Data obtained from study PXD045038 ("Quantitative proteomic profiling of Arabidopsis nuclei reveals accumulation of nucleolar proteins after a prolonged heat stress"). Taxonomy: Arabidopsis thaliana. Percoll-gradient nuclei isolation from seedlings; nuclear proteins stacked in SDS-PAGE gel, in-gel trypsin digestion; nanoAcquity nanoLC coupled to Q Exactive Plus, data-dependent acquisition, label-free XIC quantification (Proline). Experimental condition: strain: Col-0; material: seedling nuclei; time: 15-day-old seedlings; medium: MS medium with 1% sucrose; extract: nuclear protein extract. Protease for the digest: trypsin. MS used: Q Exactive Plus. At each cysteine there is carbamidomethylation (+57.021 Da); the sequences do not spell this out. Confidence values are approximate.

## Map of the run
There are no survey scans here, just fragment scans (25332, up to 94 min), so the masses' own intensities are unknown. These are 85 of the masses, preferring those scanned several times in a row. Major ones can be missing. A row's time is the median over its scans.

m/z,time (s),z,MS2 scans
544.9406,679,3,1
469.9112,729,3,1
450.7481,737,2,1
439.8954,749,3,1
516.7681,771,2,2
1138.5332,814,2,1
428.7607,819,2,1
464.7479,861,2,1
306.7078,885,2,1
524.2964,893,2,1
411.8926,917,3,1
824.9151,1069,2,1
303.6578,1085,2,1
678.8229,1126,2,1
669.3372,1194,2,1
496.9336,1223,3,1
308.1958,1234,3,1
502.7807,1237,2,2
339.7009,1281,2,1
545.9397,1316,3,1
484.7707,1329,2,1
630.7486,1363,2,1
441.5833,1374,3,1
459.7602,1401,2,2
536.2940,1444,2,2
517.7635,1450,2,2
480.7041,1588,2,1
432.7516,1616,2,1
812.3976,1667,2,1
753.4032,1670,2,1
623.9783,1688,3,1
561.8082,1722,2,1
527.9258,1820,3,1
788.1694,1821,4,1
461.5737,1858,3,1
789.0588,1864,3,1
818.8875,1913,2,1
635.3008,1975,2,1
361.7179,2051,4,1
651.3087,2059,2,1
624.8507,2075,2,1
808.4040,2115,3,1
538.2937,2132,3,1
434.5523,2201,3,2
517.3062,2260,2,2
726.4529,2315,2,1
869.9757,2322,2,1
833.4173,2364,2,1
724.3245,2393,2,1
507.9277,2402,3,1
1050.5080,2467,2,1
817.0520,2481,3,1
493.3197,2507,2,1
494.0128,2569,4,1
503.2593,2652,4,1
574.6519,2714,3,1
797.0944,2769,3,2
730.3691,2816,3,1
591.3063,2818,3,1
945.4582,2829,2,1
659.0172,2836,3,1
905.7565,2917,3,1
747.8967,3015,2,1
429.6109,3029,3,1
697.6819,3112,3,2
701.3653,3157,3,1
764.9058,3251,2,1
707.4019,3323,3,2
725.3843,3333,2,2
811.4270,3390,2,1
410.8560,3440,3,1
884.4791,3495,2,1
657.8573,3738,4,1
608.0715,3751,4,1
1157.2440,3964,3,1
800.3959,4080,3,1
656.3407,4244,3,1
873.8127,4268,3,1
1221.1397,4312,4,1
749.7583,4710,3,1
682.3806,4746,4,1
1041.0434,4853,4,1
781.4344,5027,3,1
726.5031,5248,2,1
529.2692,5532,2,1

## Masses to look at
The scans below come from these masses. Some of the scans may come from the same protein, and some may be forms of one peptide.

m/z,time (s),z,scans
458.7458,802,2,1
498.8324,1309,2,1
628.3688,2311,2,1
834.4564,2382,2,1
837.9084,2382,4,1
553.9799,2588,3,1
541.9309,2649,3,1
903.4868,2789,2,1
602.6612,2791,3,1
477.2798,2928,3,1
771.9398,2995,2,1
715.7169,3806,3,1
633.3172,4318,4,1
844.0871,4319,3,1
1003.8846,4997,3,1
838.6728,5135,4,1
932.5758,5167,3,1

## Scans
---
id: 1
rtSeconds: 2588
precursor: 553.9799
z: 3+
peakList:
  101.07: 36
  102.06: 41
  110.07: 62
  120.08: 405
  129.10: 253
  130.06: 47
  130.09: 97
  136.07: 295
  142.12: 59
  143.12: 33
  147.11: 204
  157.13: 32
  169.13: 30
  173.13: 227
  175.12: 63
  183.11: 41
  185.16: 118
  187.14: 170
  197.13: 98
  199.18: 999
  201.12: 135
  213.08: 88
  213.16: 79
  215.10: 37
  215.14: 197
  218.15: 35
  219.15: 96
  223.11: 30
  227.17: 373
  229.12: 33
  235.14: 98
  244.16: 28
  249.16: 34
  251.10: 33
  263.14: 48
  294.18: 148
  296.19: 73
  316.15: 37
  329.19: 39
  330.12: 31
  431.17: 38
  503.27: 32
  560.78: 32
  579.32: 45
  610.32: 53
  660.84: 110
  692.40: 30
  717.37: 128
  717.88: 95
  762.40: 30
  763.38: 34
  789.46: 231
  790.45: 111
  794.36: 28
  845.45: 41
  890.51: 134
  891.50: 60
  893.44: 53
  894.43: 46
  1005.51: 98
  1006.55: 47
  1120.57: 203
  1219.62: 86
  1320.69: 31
Hits:
#1 IILTVDDTPIREFK: near certain
Ion assignments: {"a2": 199.18, "imm F": 120.08, "b2": 227.17, "y1-H2O": 129.10, "y6": 789.46, "int(TV-CO)": 173.13, "y1": 147.11, "y9": 1120.57, "int(LT)": 215.14, "int(LT-CO)": 187.14, "y2": 294.18, "int(TV)": 201.12, "y7": 890.51, "y12++": 717.37, "y11++": 660.84, "int(LT-H2O)": 197.13, "y8": 1005.51, "y1-NH3": 130.09, "y10": 1219.62, "y10++": 610.32, "y4": 579.32, "int(TV-H2O)": 183.11, "imm E": 102.06, "int(TVD)": 316.15, "int(VD)": 215.10, "y9++": 560.78, "y8++": 503.27, "int(VDD)": 330.12, "y11": 1320.69, "y5": 692.40}

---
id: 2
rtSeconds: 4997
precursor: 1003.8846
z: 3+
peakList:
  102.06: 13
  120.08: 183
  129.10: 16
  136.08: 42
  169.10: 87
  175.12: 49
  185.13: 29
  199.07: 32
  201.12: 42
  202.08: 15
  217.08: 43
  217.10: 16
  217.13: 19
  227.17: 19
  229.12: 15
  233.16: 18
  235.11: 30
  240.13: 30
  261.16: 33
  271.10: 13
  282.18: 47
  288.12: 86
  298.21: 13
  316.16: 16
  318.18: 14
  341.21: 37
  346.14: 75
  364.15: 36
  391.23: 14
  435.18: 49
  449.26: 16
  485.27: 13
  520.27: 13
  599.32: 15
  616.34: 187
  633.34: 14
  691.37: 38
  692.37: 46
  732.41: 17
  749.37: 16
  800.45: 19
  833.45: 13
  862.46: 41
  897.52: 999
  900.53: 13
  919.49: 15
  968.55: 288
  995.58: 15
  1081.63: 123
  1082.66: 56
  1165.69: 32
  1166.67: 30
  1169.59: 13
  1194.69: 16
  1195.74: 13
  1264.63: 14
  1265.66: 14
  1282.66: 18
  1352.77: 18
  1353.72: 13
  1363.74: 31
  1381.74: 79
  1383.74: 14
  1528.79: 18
Hits:
#1 LFGSSSLGLGYSLVFSEALLAPAIPSVSAR: near certain
Ion assignments: {"y9": 897.52, "y10": 968.55, "y6": 616.34, "imm F": 120.08, "y11": 1081.63, "int(AP)": 169.10, "int(SEA)": 288.12, "b14": 1381.74, "int(FSE-H2O)": 346.14, "int(FSEA)": 435.18, "y1": 175.12, "int(LAP)": 282.18, "b7": 692.37, "int(SE)": 217.08, "int(SL)": 201.12, "imm Y": 136.08, "b9": 862.46, "int(FSE)": 364.15, "b2": 261.16, "int(SE-H2O)": 199.07, "b14-H2O": 1363.74, "int(APA)": 240.13, "int(FS)": 235.11, "int(AL)": 185.13, "int(LL)": 227.17, "y8": 800.45, "b15": 1528.79, "a2": 233.16, "b13": 1282.66, "y15-H2O++": 732.41, "y9++": 449.26, "y3-NH3": 316.16, "b8": 749.37, "int(FS-H2O)": 217.10, "b10": 919.49, "y6-NH3": 599.32, "b3": 318.18, "b13-H2O": 1264.63, "imm E": 102.06, "int(ALL)": 298.21, "b12": 1169.59}

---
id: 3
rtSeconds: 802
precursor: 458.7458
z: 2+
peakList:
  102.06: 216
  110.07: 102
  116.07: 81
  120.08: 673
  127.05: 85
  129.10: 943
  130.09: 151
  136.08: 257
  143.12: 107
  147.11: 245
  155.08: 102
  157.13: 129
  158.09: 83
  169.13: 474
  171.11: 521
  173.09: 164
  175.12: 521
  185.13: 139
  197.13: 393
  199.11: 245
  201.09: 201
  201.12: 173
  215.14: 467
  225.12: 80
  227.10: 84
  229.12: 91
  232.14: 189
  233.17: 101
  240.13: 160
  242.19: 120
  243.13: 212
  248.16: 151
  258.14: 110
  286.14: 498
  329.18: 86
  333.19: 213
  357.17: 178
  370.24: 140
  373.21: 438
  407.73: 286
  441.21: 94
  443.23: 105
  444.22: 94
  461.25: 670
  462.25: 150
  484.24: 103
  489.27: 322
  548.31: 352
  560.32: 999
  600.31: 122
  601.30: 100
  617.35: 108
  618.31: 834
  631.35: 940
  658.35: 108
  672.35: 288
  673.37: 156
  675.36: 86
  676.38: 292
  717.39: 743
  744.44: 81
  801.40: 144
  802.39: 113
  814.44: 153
Hits:
#1 GDLAVQTGR: near certain
Ion assignments: {"y5": 560.32, "y6": 631.35, "y4": 461.25, "y1": 175.12, "b3": 286.14, "y3": 333.19, "y2": 232.14, "b4": 357.17, "a3": 258.14, "y4-H2O": 443.23, "y4-NH3": 444.22, "y1-NH3": 158.09, "y7": 744.44}

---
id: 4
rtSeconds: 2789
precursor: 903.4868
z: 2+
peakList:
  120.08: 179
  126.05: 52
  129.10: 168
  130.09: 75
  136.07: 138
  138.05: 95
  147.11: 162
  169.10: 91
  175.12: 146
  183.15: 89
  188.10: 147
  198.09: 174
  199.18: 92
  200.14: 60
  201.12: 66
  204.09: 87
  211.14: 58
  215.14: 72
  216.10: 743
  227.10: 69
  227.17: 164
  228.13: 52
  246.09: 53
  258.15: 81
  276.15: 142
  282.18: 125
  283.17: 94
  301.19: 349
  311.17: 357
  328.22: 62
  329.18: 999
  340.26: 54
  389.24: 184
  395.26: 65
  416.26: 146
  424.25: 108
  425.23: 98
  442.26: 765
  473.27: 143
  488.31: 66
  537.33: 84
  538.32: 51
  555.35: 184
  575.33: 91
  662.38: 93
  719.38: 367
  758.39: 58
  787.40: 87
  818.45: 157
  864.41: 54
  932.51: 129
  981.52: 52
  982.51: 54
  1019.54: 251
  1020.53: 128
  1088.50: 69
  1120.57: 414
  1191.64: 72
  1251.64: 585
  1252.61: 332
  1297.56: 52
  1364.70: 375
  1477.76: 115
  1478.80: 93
Hits:
#1 NTLLIMTSNVGSSVIEK: near certain
Ion assignments: {"b3": 329.18, "b4": 442.26, "b2": 216.10, "y12": 1251.64, "y11": 1120.57, "y13": 1364.70, "y7": 719.38, "b3-H2O": 311.17, "a3": 301.19, "y10": 1019.54, "b5": 555.35, "y3": 389.24, "b2-H2O": 198.09, "y1-H2O": 129.10, "int(LL)": 227.17, "y1": 147.11, "y8": 818.45, "a2": 188.10, "y2": 276.15, "y9": 932.51, "y14": 1477.76, "b4-H2O": 424.25, "b4-NH3": 425.23, "y6": 662.38, "int(LL-CO)": 199.18, "y5": 575.33, "b5-H2O": 537.33, "y2-H2O": 258.15, "y1-NH3": 130.09, "int(TL)": 215.14, "y4": 488.31, "int(TLL)": 328.22, "int(LLI)": 340.26, "b5-NH3": 538.32}

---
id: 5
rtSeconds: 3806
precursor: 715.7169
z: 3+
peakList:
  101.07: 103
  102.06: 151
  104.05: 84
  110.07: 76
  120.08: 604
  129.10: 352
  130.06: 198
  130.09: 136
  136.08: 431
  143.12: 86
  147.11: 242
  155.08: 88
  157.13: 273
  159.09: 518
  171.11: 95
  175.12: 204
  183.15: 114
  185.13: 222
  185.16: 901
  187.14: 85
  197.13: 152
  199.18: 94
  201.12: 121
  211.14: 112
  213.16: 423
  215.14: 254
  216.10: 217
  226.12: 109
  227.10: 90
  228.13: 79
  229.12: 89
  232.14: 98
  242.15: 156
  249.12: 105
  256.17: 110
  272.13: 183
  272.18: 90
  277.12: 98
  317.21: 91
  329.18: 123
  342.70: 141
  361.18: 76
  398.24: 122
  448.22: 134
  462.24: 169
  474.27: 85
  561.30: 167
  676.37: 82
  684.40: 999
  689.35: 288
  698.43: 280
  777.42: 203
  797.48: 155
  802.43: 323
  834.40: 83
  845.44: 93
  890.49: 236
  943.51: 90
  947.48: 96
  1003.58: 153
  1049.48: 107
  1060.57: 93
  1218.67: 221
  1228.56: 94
Hits:
#1 YGNKEQISEWLIPLLEGR: very likely
Ion assignments: {"y6": 684.40, "imm W": 159.09, "imm Y": 136.08, "y1": 175.12, "y7": 797.48, "imm E": 102.06, "y6++": 342.70, "int(QIS)": 329.18, "b9": 1049.48, "imm Q": 101.07, "y2": 232.14, "y4-NH3++": 229.12, "y4": 474.27, "y3": 361.18}

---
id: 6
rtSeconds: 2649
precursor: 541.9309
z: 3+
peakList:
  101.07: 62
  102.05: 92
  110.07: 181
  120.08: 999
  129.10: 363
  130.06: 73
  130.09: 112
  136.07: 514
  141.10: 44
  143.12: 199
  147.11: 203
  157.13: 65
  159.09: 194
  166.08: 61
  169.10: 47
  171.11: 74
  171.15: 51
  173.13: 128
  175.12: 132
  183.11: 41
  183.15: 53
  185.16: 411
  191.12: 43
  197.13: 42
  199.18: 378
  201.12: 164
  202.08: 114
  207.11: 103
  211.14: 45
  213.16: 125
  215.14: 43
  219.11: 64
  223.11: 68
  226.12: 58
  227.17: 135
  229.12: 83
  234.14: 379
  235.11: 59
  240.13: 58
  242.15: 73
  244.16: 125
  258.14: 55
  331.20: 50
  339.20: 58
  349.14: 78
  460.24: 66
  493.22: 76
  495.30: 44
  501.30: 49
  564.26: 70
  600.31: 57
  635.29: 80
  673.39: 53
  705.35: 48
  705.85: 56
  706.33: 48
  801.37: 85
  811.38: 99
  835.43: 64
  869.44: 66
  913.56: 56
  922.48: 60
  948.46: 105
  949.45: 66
Hits:
#1 APYRM[+15.9949]APAEMTELK: long shot
Ion assignments: {"imm Y": 136.07, "y1-H2O": 129.10, "y1": 147.11, "y1-NH3": 130.09, "imm E": 102.05, "b5": 635.29, "b6": 706.33, "b2": 169.10, "a2": 141.10}

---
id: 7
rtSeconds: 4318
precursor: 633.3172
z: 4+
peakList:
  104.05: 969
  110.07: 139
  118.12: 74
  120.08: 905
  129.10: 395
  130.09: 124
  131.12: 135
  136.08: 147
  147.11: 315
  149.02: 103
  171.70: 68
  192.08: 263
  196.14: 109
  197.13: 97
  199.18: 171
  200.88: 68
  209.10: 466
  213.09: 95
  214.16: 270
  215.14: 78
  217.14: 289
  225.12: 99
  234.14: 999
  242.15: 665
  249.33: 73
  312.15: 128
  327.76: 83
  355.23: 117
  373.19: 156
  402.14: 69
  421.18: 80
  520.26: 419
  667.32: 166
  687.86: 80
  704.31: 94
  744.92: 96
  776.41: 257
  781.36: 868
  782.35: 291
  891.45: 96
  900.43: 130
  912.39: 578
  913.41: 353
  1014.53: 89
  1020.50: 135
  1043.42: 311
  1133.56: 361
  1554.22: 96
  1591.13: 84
Hits:
#1 AHPDVFNMMLQILEDGRLTDSK: near certain
Ion assignments: {"y2": 234.14, "imm M": 104.05, "imm F": 120.08, "b7": 781.36, "int(LQ)": 242.15, "b8": 912.39, "b2": 209.10, "b5": 520.26, "y1-H2O": 129.10, "y10": 1133.56, "y1": 147.11, "b9": 1043.42, "int(LQ-CO)": 214.16, "b6": 667.32, "int(MLQ)": 373.19, "imm H": 110.07, "y9": 1020.50, "int(PDV)": 312.15, "y1-NH3": 130.09, "int(LQI)": 355.23, "int(LT-H2O)": 197.13, "y8": 891.45, "int(PD)": 213.09, "int(PDVFNM)": 704.31, "b4": 421.18, "y12++": 687.86, "int(LT)": 215.14}

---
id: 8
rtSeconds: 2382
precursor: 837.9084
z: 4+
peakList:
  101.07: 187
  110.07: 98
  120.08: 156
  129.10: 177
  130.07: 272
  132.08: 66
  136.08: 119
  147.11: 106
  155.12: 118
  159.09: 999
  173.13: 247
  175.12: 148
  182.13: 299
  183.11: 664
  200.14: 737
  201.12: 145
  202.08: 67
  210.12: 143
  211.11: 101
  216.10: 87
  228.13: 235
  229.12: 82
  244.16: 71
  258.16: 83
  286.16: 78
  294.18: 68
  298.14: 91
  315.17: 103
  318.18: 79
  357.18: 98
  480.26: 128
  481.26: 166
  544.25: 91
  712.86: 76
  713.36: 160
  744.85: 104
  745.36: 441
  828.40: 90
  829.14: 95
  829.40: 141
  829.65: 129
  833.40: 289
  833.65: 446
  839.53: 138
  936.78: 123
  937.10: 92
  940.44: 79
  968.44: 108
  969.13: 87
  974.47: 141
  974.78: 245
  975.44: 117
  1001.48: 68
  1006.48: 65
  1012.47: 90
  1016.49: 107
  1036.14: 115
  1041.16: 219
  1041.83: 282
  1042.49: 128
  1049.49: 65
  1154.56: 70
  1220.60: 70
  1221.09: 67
Hits: unidentified

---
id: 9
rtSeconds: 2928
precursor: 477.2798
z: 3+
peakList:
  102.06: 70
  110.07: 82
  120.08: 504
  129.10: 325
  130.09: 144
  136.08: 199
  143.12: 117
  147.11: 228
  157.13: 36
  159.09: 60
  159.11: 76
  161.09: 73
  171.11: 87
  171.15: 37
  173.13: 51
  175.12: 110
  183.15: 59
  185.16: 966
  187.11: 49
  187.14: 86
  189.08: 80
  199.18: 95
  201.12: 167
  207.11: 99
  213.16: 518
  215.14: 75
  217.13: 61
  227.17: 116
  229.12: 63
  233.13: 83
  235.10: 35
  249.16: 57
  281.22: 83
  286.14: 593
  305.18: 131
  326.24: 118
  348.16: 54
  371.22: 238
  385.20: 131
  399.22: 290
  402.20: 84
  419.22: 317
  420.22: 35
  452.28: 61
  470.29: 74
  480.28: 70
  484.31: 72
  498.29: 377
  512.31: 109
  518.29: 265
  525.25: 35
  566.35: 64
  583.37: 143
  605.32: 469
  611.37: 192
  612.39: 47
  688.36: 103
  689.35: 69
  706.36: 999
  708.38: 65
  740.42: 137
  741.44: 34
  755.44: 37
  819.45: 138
Hits:
#1 LVLGDIITSVNGTK: near certain
Ion assignments: {"y7": 706.36, "a2": 185.16, "int(LGD)": 286.14, "b2": 213.16, "y6": 605.32, "b5": 498.29, "y1-H2O": 129.10, "y4": 419.22, "int(LGDI)": 399.22, "y5": 518.29, "y1": 147.11, "b6": 611.37, "int(DI-CO)": 201.12, "y1-NH3": 130.09, "a6": 583.37, "y8": 819.45, "int(VLGD)": 385.20, "y3": 305.18, "b3": 326.24, "int(LG-CO)": 143.12, "int(II)": 227.17, "y7-H2O": 688.36, "int(II-CO)": 199.18, "int(LG)": 171.11, "int(IT-CO)": 187.14, "y4-NH3": 402.20, "int(TS)": 189.08, "int(SV-CO)": 159.11, "int(IT)": 215.14, "a5": 470.29, "int(TS-CO)": 161.09, "b5-H2O": 480.28, "y7-NH3": 689.35, "int(DI)": 229.12, "int(SV)": 187.11}

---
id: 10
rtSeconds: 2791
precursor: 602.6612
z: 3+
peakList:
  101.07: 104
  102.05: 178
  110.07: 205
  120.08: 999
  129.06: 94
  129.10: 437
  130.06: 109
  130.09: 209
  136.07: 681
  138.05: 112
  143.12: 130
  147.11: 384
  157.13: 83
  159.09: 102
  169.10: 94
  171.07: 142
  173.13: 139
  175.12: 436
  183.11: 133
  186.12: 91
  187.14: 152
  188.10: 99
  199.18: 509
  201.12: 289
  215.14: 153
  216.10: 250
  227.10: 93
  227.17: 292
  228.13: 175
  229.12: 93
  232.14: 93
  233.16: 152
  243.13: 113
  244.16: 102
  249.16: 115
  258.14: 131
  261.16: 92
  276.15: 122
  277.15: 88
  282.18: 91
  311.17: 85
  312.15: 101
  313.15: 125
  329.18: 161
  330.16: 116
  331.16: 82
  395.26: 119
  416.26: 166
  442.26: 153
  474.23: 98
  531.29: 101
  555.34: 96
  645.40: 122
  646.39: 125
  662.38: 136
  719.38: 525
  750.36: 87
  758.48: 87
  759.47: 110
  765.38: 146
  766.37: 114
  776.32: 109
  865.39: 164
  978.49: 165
The same neutral mass as scan 4, at another charge and at about the same time. The peaks in common include scan 4's b2, b3, b4, b5, y1, y2, y6 and y7.
Hits:
#1 NTLLIMTSNVGSSVIEK: near certain
Ion assignments: {"y7": 719.38, "y1-H2O": 129.10, "y1": 147.11, "b2": 216.10, "y1-NH3": 130.09, "imm E": 102.05, "b3": 329.18, "b4": 442.26, "y6": 662.38, "y2-H2O": 258.14, "y2": 276.15, "y2-NH3++": 130.06, "b3-NH3": 312.15, "a2": 188.10, "b5": 555.34, "b3-H2O": 311.17}

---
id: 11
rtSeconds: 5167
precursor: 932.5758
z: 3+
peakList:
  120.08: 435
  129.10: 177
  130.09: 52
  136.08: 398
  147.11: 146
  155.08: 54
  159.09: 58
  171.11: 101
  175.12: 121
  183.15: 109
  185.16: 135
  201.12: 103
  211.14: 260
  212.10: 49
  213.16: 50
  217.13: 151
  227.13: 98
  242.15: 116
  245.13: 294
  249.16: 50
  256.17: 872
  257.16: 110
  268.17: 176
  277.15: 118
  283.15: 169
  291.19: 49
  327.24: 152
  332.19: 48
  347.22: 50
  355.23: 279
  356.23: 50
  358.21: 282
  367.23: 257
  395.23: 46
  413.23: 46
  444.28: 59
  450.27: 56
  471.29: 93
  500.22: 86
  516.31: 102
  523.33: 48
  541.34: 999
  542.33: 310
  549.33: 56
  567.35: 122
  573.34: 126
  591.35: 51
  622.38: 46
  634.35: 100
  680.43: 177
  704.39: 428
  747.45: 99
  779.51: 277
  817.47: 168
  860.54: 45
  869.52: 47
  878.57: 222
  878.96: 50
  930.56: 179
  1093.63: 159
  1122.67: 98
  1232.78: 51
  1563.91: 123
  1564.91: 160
Hits:
#1 AAIVPGLVSLIVVPFLLYLIYPPTVK: very likely
Ion assignments: {"y5": 541.34, "b3": 256.17, "imm F": 120.08, "y6": 704.39, "imm Y": 136.08, "int(PF)": 245.13, "int(PFL)": 358.21, "b4": 355.23, "int(IVPG)": 367.23, "y8": 930.56, "y1-H2O": 129.10, "int(PGL)": 268.17, "y7": 817.47, "y13 iso1": 1564.91, "y9": 1093.63, "a4": 327.24, "int(PF-CO)": 217.13, "y1": 147.11, "int(IV-CO)": 185.16, "y13": 1563.91, "int(LY)": 277.15, "int(SL)": 201.12, "int(GL)": 171.11, "int(PFLL)": 471.29, "y4": 444.28, "int(PG)": 155.08, "y1-NH3": 130.09, "b13": 1232.78, "y3": 347.22, "int(LY-CO)": 249.16, "int(IV)": 213.16, "y5-H2O": 523.33, "int(PPTV)": 395.23, "b7": 622.38}

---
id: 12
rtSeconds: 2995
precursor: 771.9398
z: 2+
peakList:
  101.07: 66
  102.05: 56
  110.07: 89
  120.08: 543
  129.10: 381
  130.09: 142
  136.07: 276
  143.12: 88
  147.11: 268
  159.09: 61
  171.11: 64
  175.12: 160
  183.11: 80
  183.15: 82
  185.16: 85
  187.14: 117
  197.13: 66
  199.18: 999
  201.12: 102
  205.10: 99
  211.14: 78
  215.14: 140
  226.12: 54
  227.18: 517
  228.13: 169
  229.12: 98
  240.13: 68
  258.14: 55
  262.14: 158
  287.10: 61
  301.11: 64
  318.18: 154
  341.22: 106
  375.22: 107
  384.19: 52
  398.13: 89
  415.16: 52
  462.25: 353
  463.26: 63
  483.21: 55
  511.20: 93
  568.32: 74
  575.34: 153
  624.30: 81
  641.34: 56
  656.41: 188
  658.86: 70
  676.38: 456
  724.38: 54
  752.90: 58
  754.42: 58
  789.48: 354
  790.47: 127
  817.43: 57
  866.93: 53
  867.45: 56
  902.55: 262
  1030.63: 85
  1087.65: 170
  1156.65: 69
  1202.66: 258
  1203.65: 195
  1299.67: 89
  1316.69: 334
Hits:
#1 ILNN[+0.9840]GQLLTLSLDK: near certain
Ion assignments: {"a2": 199.18, "b2": 227.18, "y6": 676.38, "y1-H2O": 129.10, "y7": 789.48, "y4": 462.25, "y12": 1316.69, "y1": 147.11, "y8": 902.55, "y11": 1202.66, "y10": 1087.65, "int(LN)": 228.13, "y2": 262.14, "y5": 575.34, "y1-NH3": 130.09, "int(LT)": 215.14, "int(LT-CO)": 187.14, "y3": 375.22, "b3": 341.22, "int(LD)": 229.12, "y12-NH3": 1299.67, "y9": 1030.63, "b6-NH3": 624.30, "y12++": 658.86, "imm Q": 101.07, "int(LT-H2O)": 197.13, "int(N[+0.9840]GQ)": 301.11, "int(NN[+0.9840]G)": 287.10, "b7": 754.42, "b6": 641.34, "int(NN[+0.9840]GQ)": 415.16}

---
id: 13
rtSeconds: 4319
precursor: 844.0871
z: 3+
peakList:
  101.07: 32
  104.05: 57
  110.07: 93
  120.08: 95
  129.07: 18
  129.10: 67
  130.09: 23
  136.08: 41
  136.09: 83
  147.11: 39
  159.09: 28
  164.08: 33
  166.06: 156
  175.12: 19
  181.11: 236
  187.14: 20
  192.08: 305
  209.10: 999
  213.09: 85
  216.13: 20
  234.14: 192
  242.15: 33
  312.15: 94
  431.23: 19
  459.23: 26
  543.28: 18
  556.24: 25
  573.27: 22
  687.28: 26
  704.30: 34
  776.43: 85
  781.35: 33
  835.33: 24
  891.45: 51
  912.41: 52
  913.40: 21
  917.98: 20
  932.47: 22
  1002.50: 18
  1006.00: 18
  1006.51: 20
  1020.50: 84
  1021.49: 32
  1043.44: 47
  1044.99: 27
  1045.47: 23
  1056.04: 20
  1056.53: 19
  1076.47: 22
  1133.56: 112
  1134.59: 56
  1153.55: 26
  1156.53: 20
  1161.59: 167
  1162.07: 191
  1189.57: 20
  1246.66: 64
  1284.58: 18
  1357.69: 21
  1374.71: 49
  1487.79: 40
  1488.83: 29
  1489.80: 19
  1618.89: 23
The same neutral mass as scan 7, at another charge and at about the same time. Recurring here: that scan's b7, b8, b9, y1, y2, y8, y9 and y10.
Hits:
#1 AHPDVFNMMLQILEDGRLTDSK: near certain
Ion assignments: {"b2": 209.10, "a2": 181.11, "y2": 234.14, "y20++": 1161.59, "y10": 1133.56, "imm F": 120.08, "int(PDV)": 312.15, "imm H": 110.07, "y7": 776.43, "int(PD)": 213.09, "y9": 1020.50, "y1-H2O": 129.10, "y11": 1246.66, "imm M": 104.05, "b8": 912.41, "y8": 891.45, "y12": 1374.71, "b9": 1043.44, "y13": 1487.79, "y1": 147.11, "int(PDVFNM)": 704.30, "b7": 781.35, "int(LQ)": 242.15, "imm Q": 101.07, "int(PDVF)": 459.23, "y1-NH3": 130.09, "y16++": 932.47, "y12-NH3": 1357.69, "y2-H2O": 216.13, "b10": 1156.53, "y9-H2O": 1002.50, "b11": 1284.58, "y17++": 1006.00}

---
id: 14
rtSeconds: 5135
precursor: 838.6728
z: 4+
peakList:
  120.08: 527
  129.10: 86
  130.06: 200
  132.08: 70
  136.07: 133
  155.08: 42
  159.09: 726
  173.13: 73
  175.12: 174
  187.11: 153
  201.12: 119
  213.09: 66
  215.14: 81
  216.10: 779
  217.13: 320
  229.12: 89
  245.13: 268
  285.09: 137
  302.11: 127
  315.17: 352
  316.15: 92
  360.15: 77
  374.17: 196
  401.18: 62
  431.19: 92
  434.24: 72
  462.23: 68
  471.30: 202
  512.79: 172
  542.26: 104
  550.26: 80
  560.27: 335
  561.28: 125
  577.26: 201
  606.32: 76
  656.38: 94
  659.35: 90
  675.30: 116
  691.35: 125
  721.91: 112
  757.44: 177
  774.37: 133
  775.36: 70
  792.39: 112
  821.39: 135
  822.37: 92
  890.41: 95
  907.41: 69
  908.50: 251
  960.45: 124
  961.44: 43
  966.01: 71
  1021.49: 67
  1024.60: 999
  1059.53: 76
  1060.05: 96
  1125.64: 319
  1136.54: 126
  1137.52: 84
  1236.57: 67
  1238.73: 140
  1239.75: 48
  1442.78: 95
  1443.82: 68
Hits: none found

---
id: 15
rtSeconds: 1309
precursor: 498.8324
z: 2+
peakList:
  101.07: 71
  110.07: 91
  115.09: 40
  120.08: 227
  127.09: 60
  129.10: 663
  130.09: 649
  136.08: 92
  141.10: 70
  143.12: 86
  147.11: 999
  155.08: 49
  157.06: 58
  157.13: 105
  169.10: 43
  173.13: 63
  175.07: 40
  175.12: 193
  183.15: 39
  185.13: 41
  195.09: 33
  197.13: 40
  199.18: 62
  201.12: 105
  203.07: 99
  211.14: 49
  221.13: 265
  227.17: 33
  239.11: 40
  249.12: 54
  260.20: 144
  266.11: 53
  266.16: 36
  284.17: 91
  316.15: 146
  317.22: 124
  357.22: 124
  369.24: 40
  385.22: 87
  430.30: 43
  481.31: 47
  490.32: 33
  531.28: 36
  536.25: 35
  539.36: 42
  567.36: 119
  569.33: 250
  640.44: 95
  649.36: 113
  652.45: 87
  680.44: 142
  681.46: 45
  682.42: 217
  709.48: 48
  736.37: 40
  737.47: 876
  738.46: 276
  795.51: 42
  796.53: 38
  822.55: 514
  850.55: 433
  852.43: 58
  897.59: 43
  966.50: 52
Hits:
#1 VTRPILGIK: near certain
Ion assignments: {"y1": 147.11, "b7": 737.47, "y1-H2O": 129.10, "y1-NH3": 130.09, "a8": 822.55, "b8": 850.55, "y2": 260.20, "b6": 680.44, "b3": 357.22, "y3": 317.22, "b5": 567.36, "b2": 201.12, "y6": 640.44, "a6": 652.45, "a2": 173.13, "int(IL-CO)": 199.18, "int(PI)": 211.14, "y4": 430.30, "y8": 897.59, "a5": 539.36, "b7++": 369.24, "int(PI-CO)": 183.15, "y7": 796.53, "int(IL)": 227.17, "precursor-NH3++": 490.32}

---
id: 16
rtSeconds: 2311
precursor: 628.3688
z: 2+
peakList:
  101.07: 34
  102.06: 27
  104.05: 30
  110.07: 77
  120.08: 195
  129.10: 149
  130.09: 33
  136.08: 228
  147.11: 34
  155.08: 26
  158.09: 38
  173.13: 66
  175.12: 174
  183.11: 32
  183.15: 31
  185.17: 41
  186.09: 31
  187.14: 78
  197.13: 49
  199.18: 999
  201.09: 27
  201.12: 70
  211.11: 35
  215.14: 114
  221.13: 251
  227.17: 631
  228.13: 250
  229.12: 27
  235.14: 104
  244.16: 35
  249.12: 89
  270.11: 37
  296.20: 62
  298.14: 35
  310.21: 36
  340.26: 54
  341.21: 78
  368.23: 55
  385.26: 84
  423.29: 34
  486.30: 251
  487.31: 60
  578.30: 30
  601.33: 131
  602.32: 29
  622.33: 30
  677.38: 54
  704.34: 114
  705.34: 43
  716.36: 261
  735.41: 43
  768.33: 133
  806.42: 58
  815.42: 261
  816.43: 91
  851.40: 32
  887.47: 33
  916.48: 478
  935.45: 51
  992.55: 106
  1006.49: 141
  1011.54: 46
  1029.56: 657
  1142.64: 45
Against scan 1, this peptide measures about 404.19 Da lighter. Shared peaks include that scan's b2. Shifted by that mass: that scan's y4 to 175.12 (y1 here), y6 to 385.26 (y3 here), y8 to 601.33 (y5 here), y9 to 716.36 (y6 here), y10 to 815.42 (y7 here).
Hits:
#1 IILTVDDTPIR: near certain
Ion assignments: {"a2": 199.18, "y9": 1029.56, "b2": 227.17, "y8": 916.48, "y6": 716.36, "y7": 815.42, "y4": 486.30, "y1": 175.12, "y5": 601.33, "int(LT)": 215.14, "y3": 385.26, "int(LT-CO)": 187.14, "int(TV)": 201.12, "int(TV-CO)": 173.13, "y3-NH3": 368.23, "b3": 340.26, "int(LT-H2O)": 197.13, "y9-H2O": 1011.54, "y10": 1142.64, "y1-NH3": 158.09, "b4-H2O": 423.29, "int(TV-H2O)": 183.11}

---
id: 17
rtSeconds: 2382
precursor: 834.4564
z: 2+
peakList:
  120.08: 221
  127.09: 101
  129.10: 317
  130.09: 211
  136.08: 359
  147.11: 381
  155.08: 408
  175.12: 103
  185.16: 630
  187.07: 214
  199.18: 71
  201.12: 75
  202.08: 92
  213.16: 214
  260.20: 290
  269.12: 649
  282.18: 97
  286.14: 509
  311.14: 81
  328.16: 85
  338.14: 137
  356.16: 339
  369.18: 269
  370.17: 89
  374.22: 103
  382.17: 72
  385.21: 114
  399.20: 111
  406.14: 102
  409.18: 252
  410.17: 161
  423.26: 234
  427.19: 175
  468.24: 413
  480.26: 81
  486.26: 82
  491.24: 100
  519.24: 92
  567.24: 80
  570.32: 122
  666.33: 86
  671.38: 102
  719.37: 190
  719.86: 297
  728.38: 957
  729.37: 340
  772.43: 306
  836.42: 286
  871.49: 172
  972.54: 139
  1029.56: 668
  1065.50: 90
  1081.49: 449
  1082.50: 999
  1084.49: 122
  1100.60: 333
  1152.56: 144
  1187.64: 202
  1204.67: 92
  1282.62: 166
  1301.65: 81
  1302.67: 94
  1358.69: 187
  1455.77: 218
Hits:
#1 LVPGNSAGTVTTFYLK: near certain
Ion assignments: {"y14++": 728.38, "y9": 1029.56, "int(PGN)": 269.12, "a2": 185.16, "int(PG)": 155.08, "y1": 147.11, "imm Y": 136.08, "int(PGNS)": 356.16, "y10": 1100.60, "y1-H2O": 129.10, "y6": 772.43, "y14-NH3++": 719.86, "y2": 260.20, "y3": 423.26, "imm F": 120.08, "y14": 1455.77, "b2": 213.16, "y1-NH3": 130.09, "y11": 1187.64, "y14-H2O++": 719.37, "y13": 1358.69, "int(PGNSA)": 427.19, "y7": 871.49, "y8": 972.54, "y4": 570.32, "y5": 671.38, "int(PG-CO)": 127.09, "int(NS)": 202.08, "y12": 1301.65, "int(TV)": 201.12}

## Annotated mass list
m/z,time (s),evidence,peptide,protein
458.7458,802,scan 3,GDLAVQTGR,NDPK2
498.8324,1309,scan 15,VTRPILGIK,DEGP1
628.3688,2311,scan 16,IILTVDDTPIR,XTH24
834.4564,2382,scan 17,LVPGNSAGTVTTFYLK,XTH24 (or a close relative)
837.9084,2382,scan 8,unknown,-
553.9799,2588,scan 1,IILTVDDTPIREFK,XTH24
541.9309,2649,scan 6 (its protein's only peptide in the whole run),APYRM[+15.9949]APAEMTELK (only a guess),"RNA-directed DNA polymerase (Q9SJ92), if the peptide is right (rests on one peptide)"
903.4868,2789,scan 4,NTLLIMTSNVGSSVIEK,CLPC1 (or a close relative)
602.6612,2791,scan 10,NTLLIMTSNVGSSVIEK,CLPC1 (or a close relative)
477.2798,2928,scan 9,LVLGDIITSVNGTK,DEGP1
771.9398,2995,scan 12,ILNN[+0.9840]GQLLTLSLDK,XTH24
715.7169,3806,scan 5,YGNKEQISEWLIPLLEGR,IBR3
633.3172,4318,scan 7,AHPDVFNMMLQILEDGRLTDSK,CLPC1 (or a close relative)
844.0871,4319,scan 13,AHPDVFNMMLQILEDGRLTDSK,CLPC1 (or a close relative)
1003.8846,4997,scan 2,LFGSSSLGLGYSLVFSEALLAPAIPSVSAR,DIT1
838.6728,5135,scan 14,unknown,-
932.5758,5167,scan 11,AAIVPGLVSLIVVPFLLYLIYPPTVK,DIT1

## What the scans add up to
- Scans 1, 12, 16 and 17: 4 peptides of Xyloglucan endotransglucosylase/hydrolase protein 24 (XTH24, P24806). These scans cover residues 39-52, 75-90 and 152-165 of its 269 residues. 1 of the peptides could also come from a close relative.
- Scans 2 and 11: 2 peptides of Dicarboxylate transporter 1, chloroplastic (DIT1, Q9LXV3). These scans cover residues 199-228 and 305-330 of its 557 residues.
- Scans 4, 7, 10 and 13: 2 peptides of Chaperone protein ClpC1, chloroplastic (CLPC1, Q9FI56). These scans cover residues 722-743 and 751-767 of its 929 residues. Each could also come from a close relative.
- Scans 9 and 15: 2 peptides of Protease Do-like 1, chloroplastic (DEGP1, O22609). These scans cover residues 332-340 and 382-395 of its 439 residues.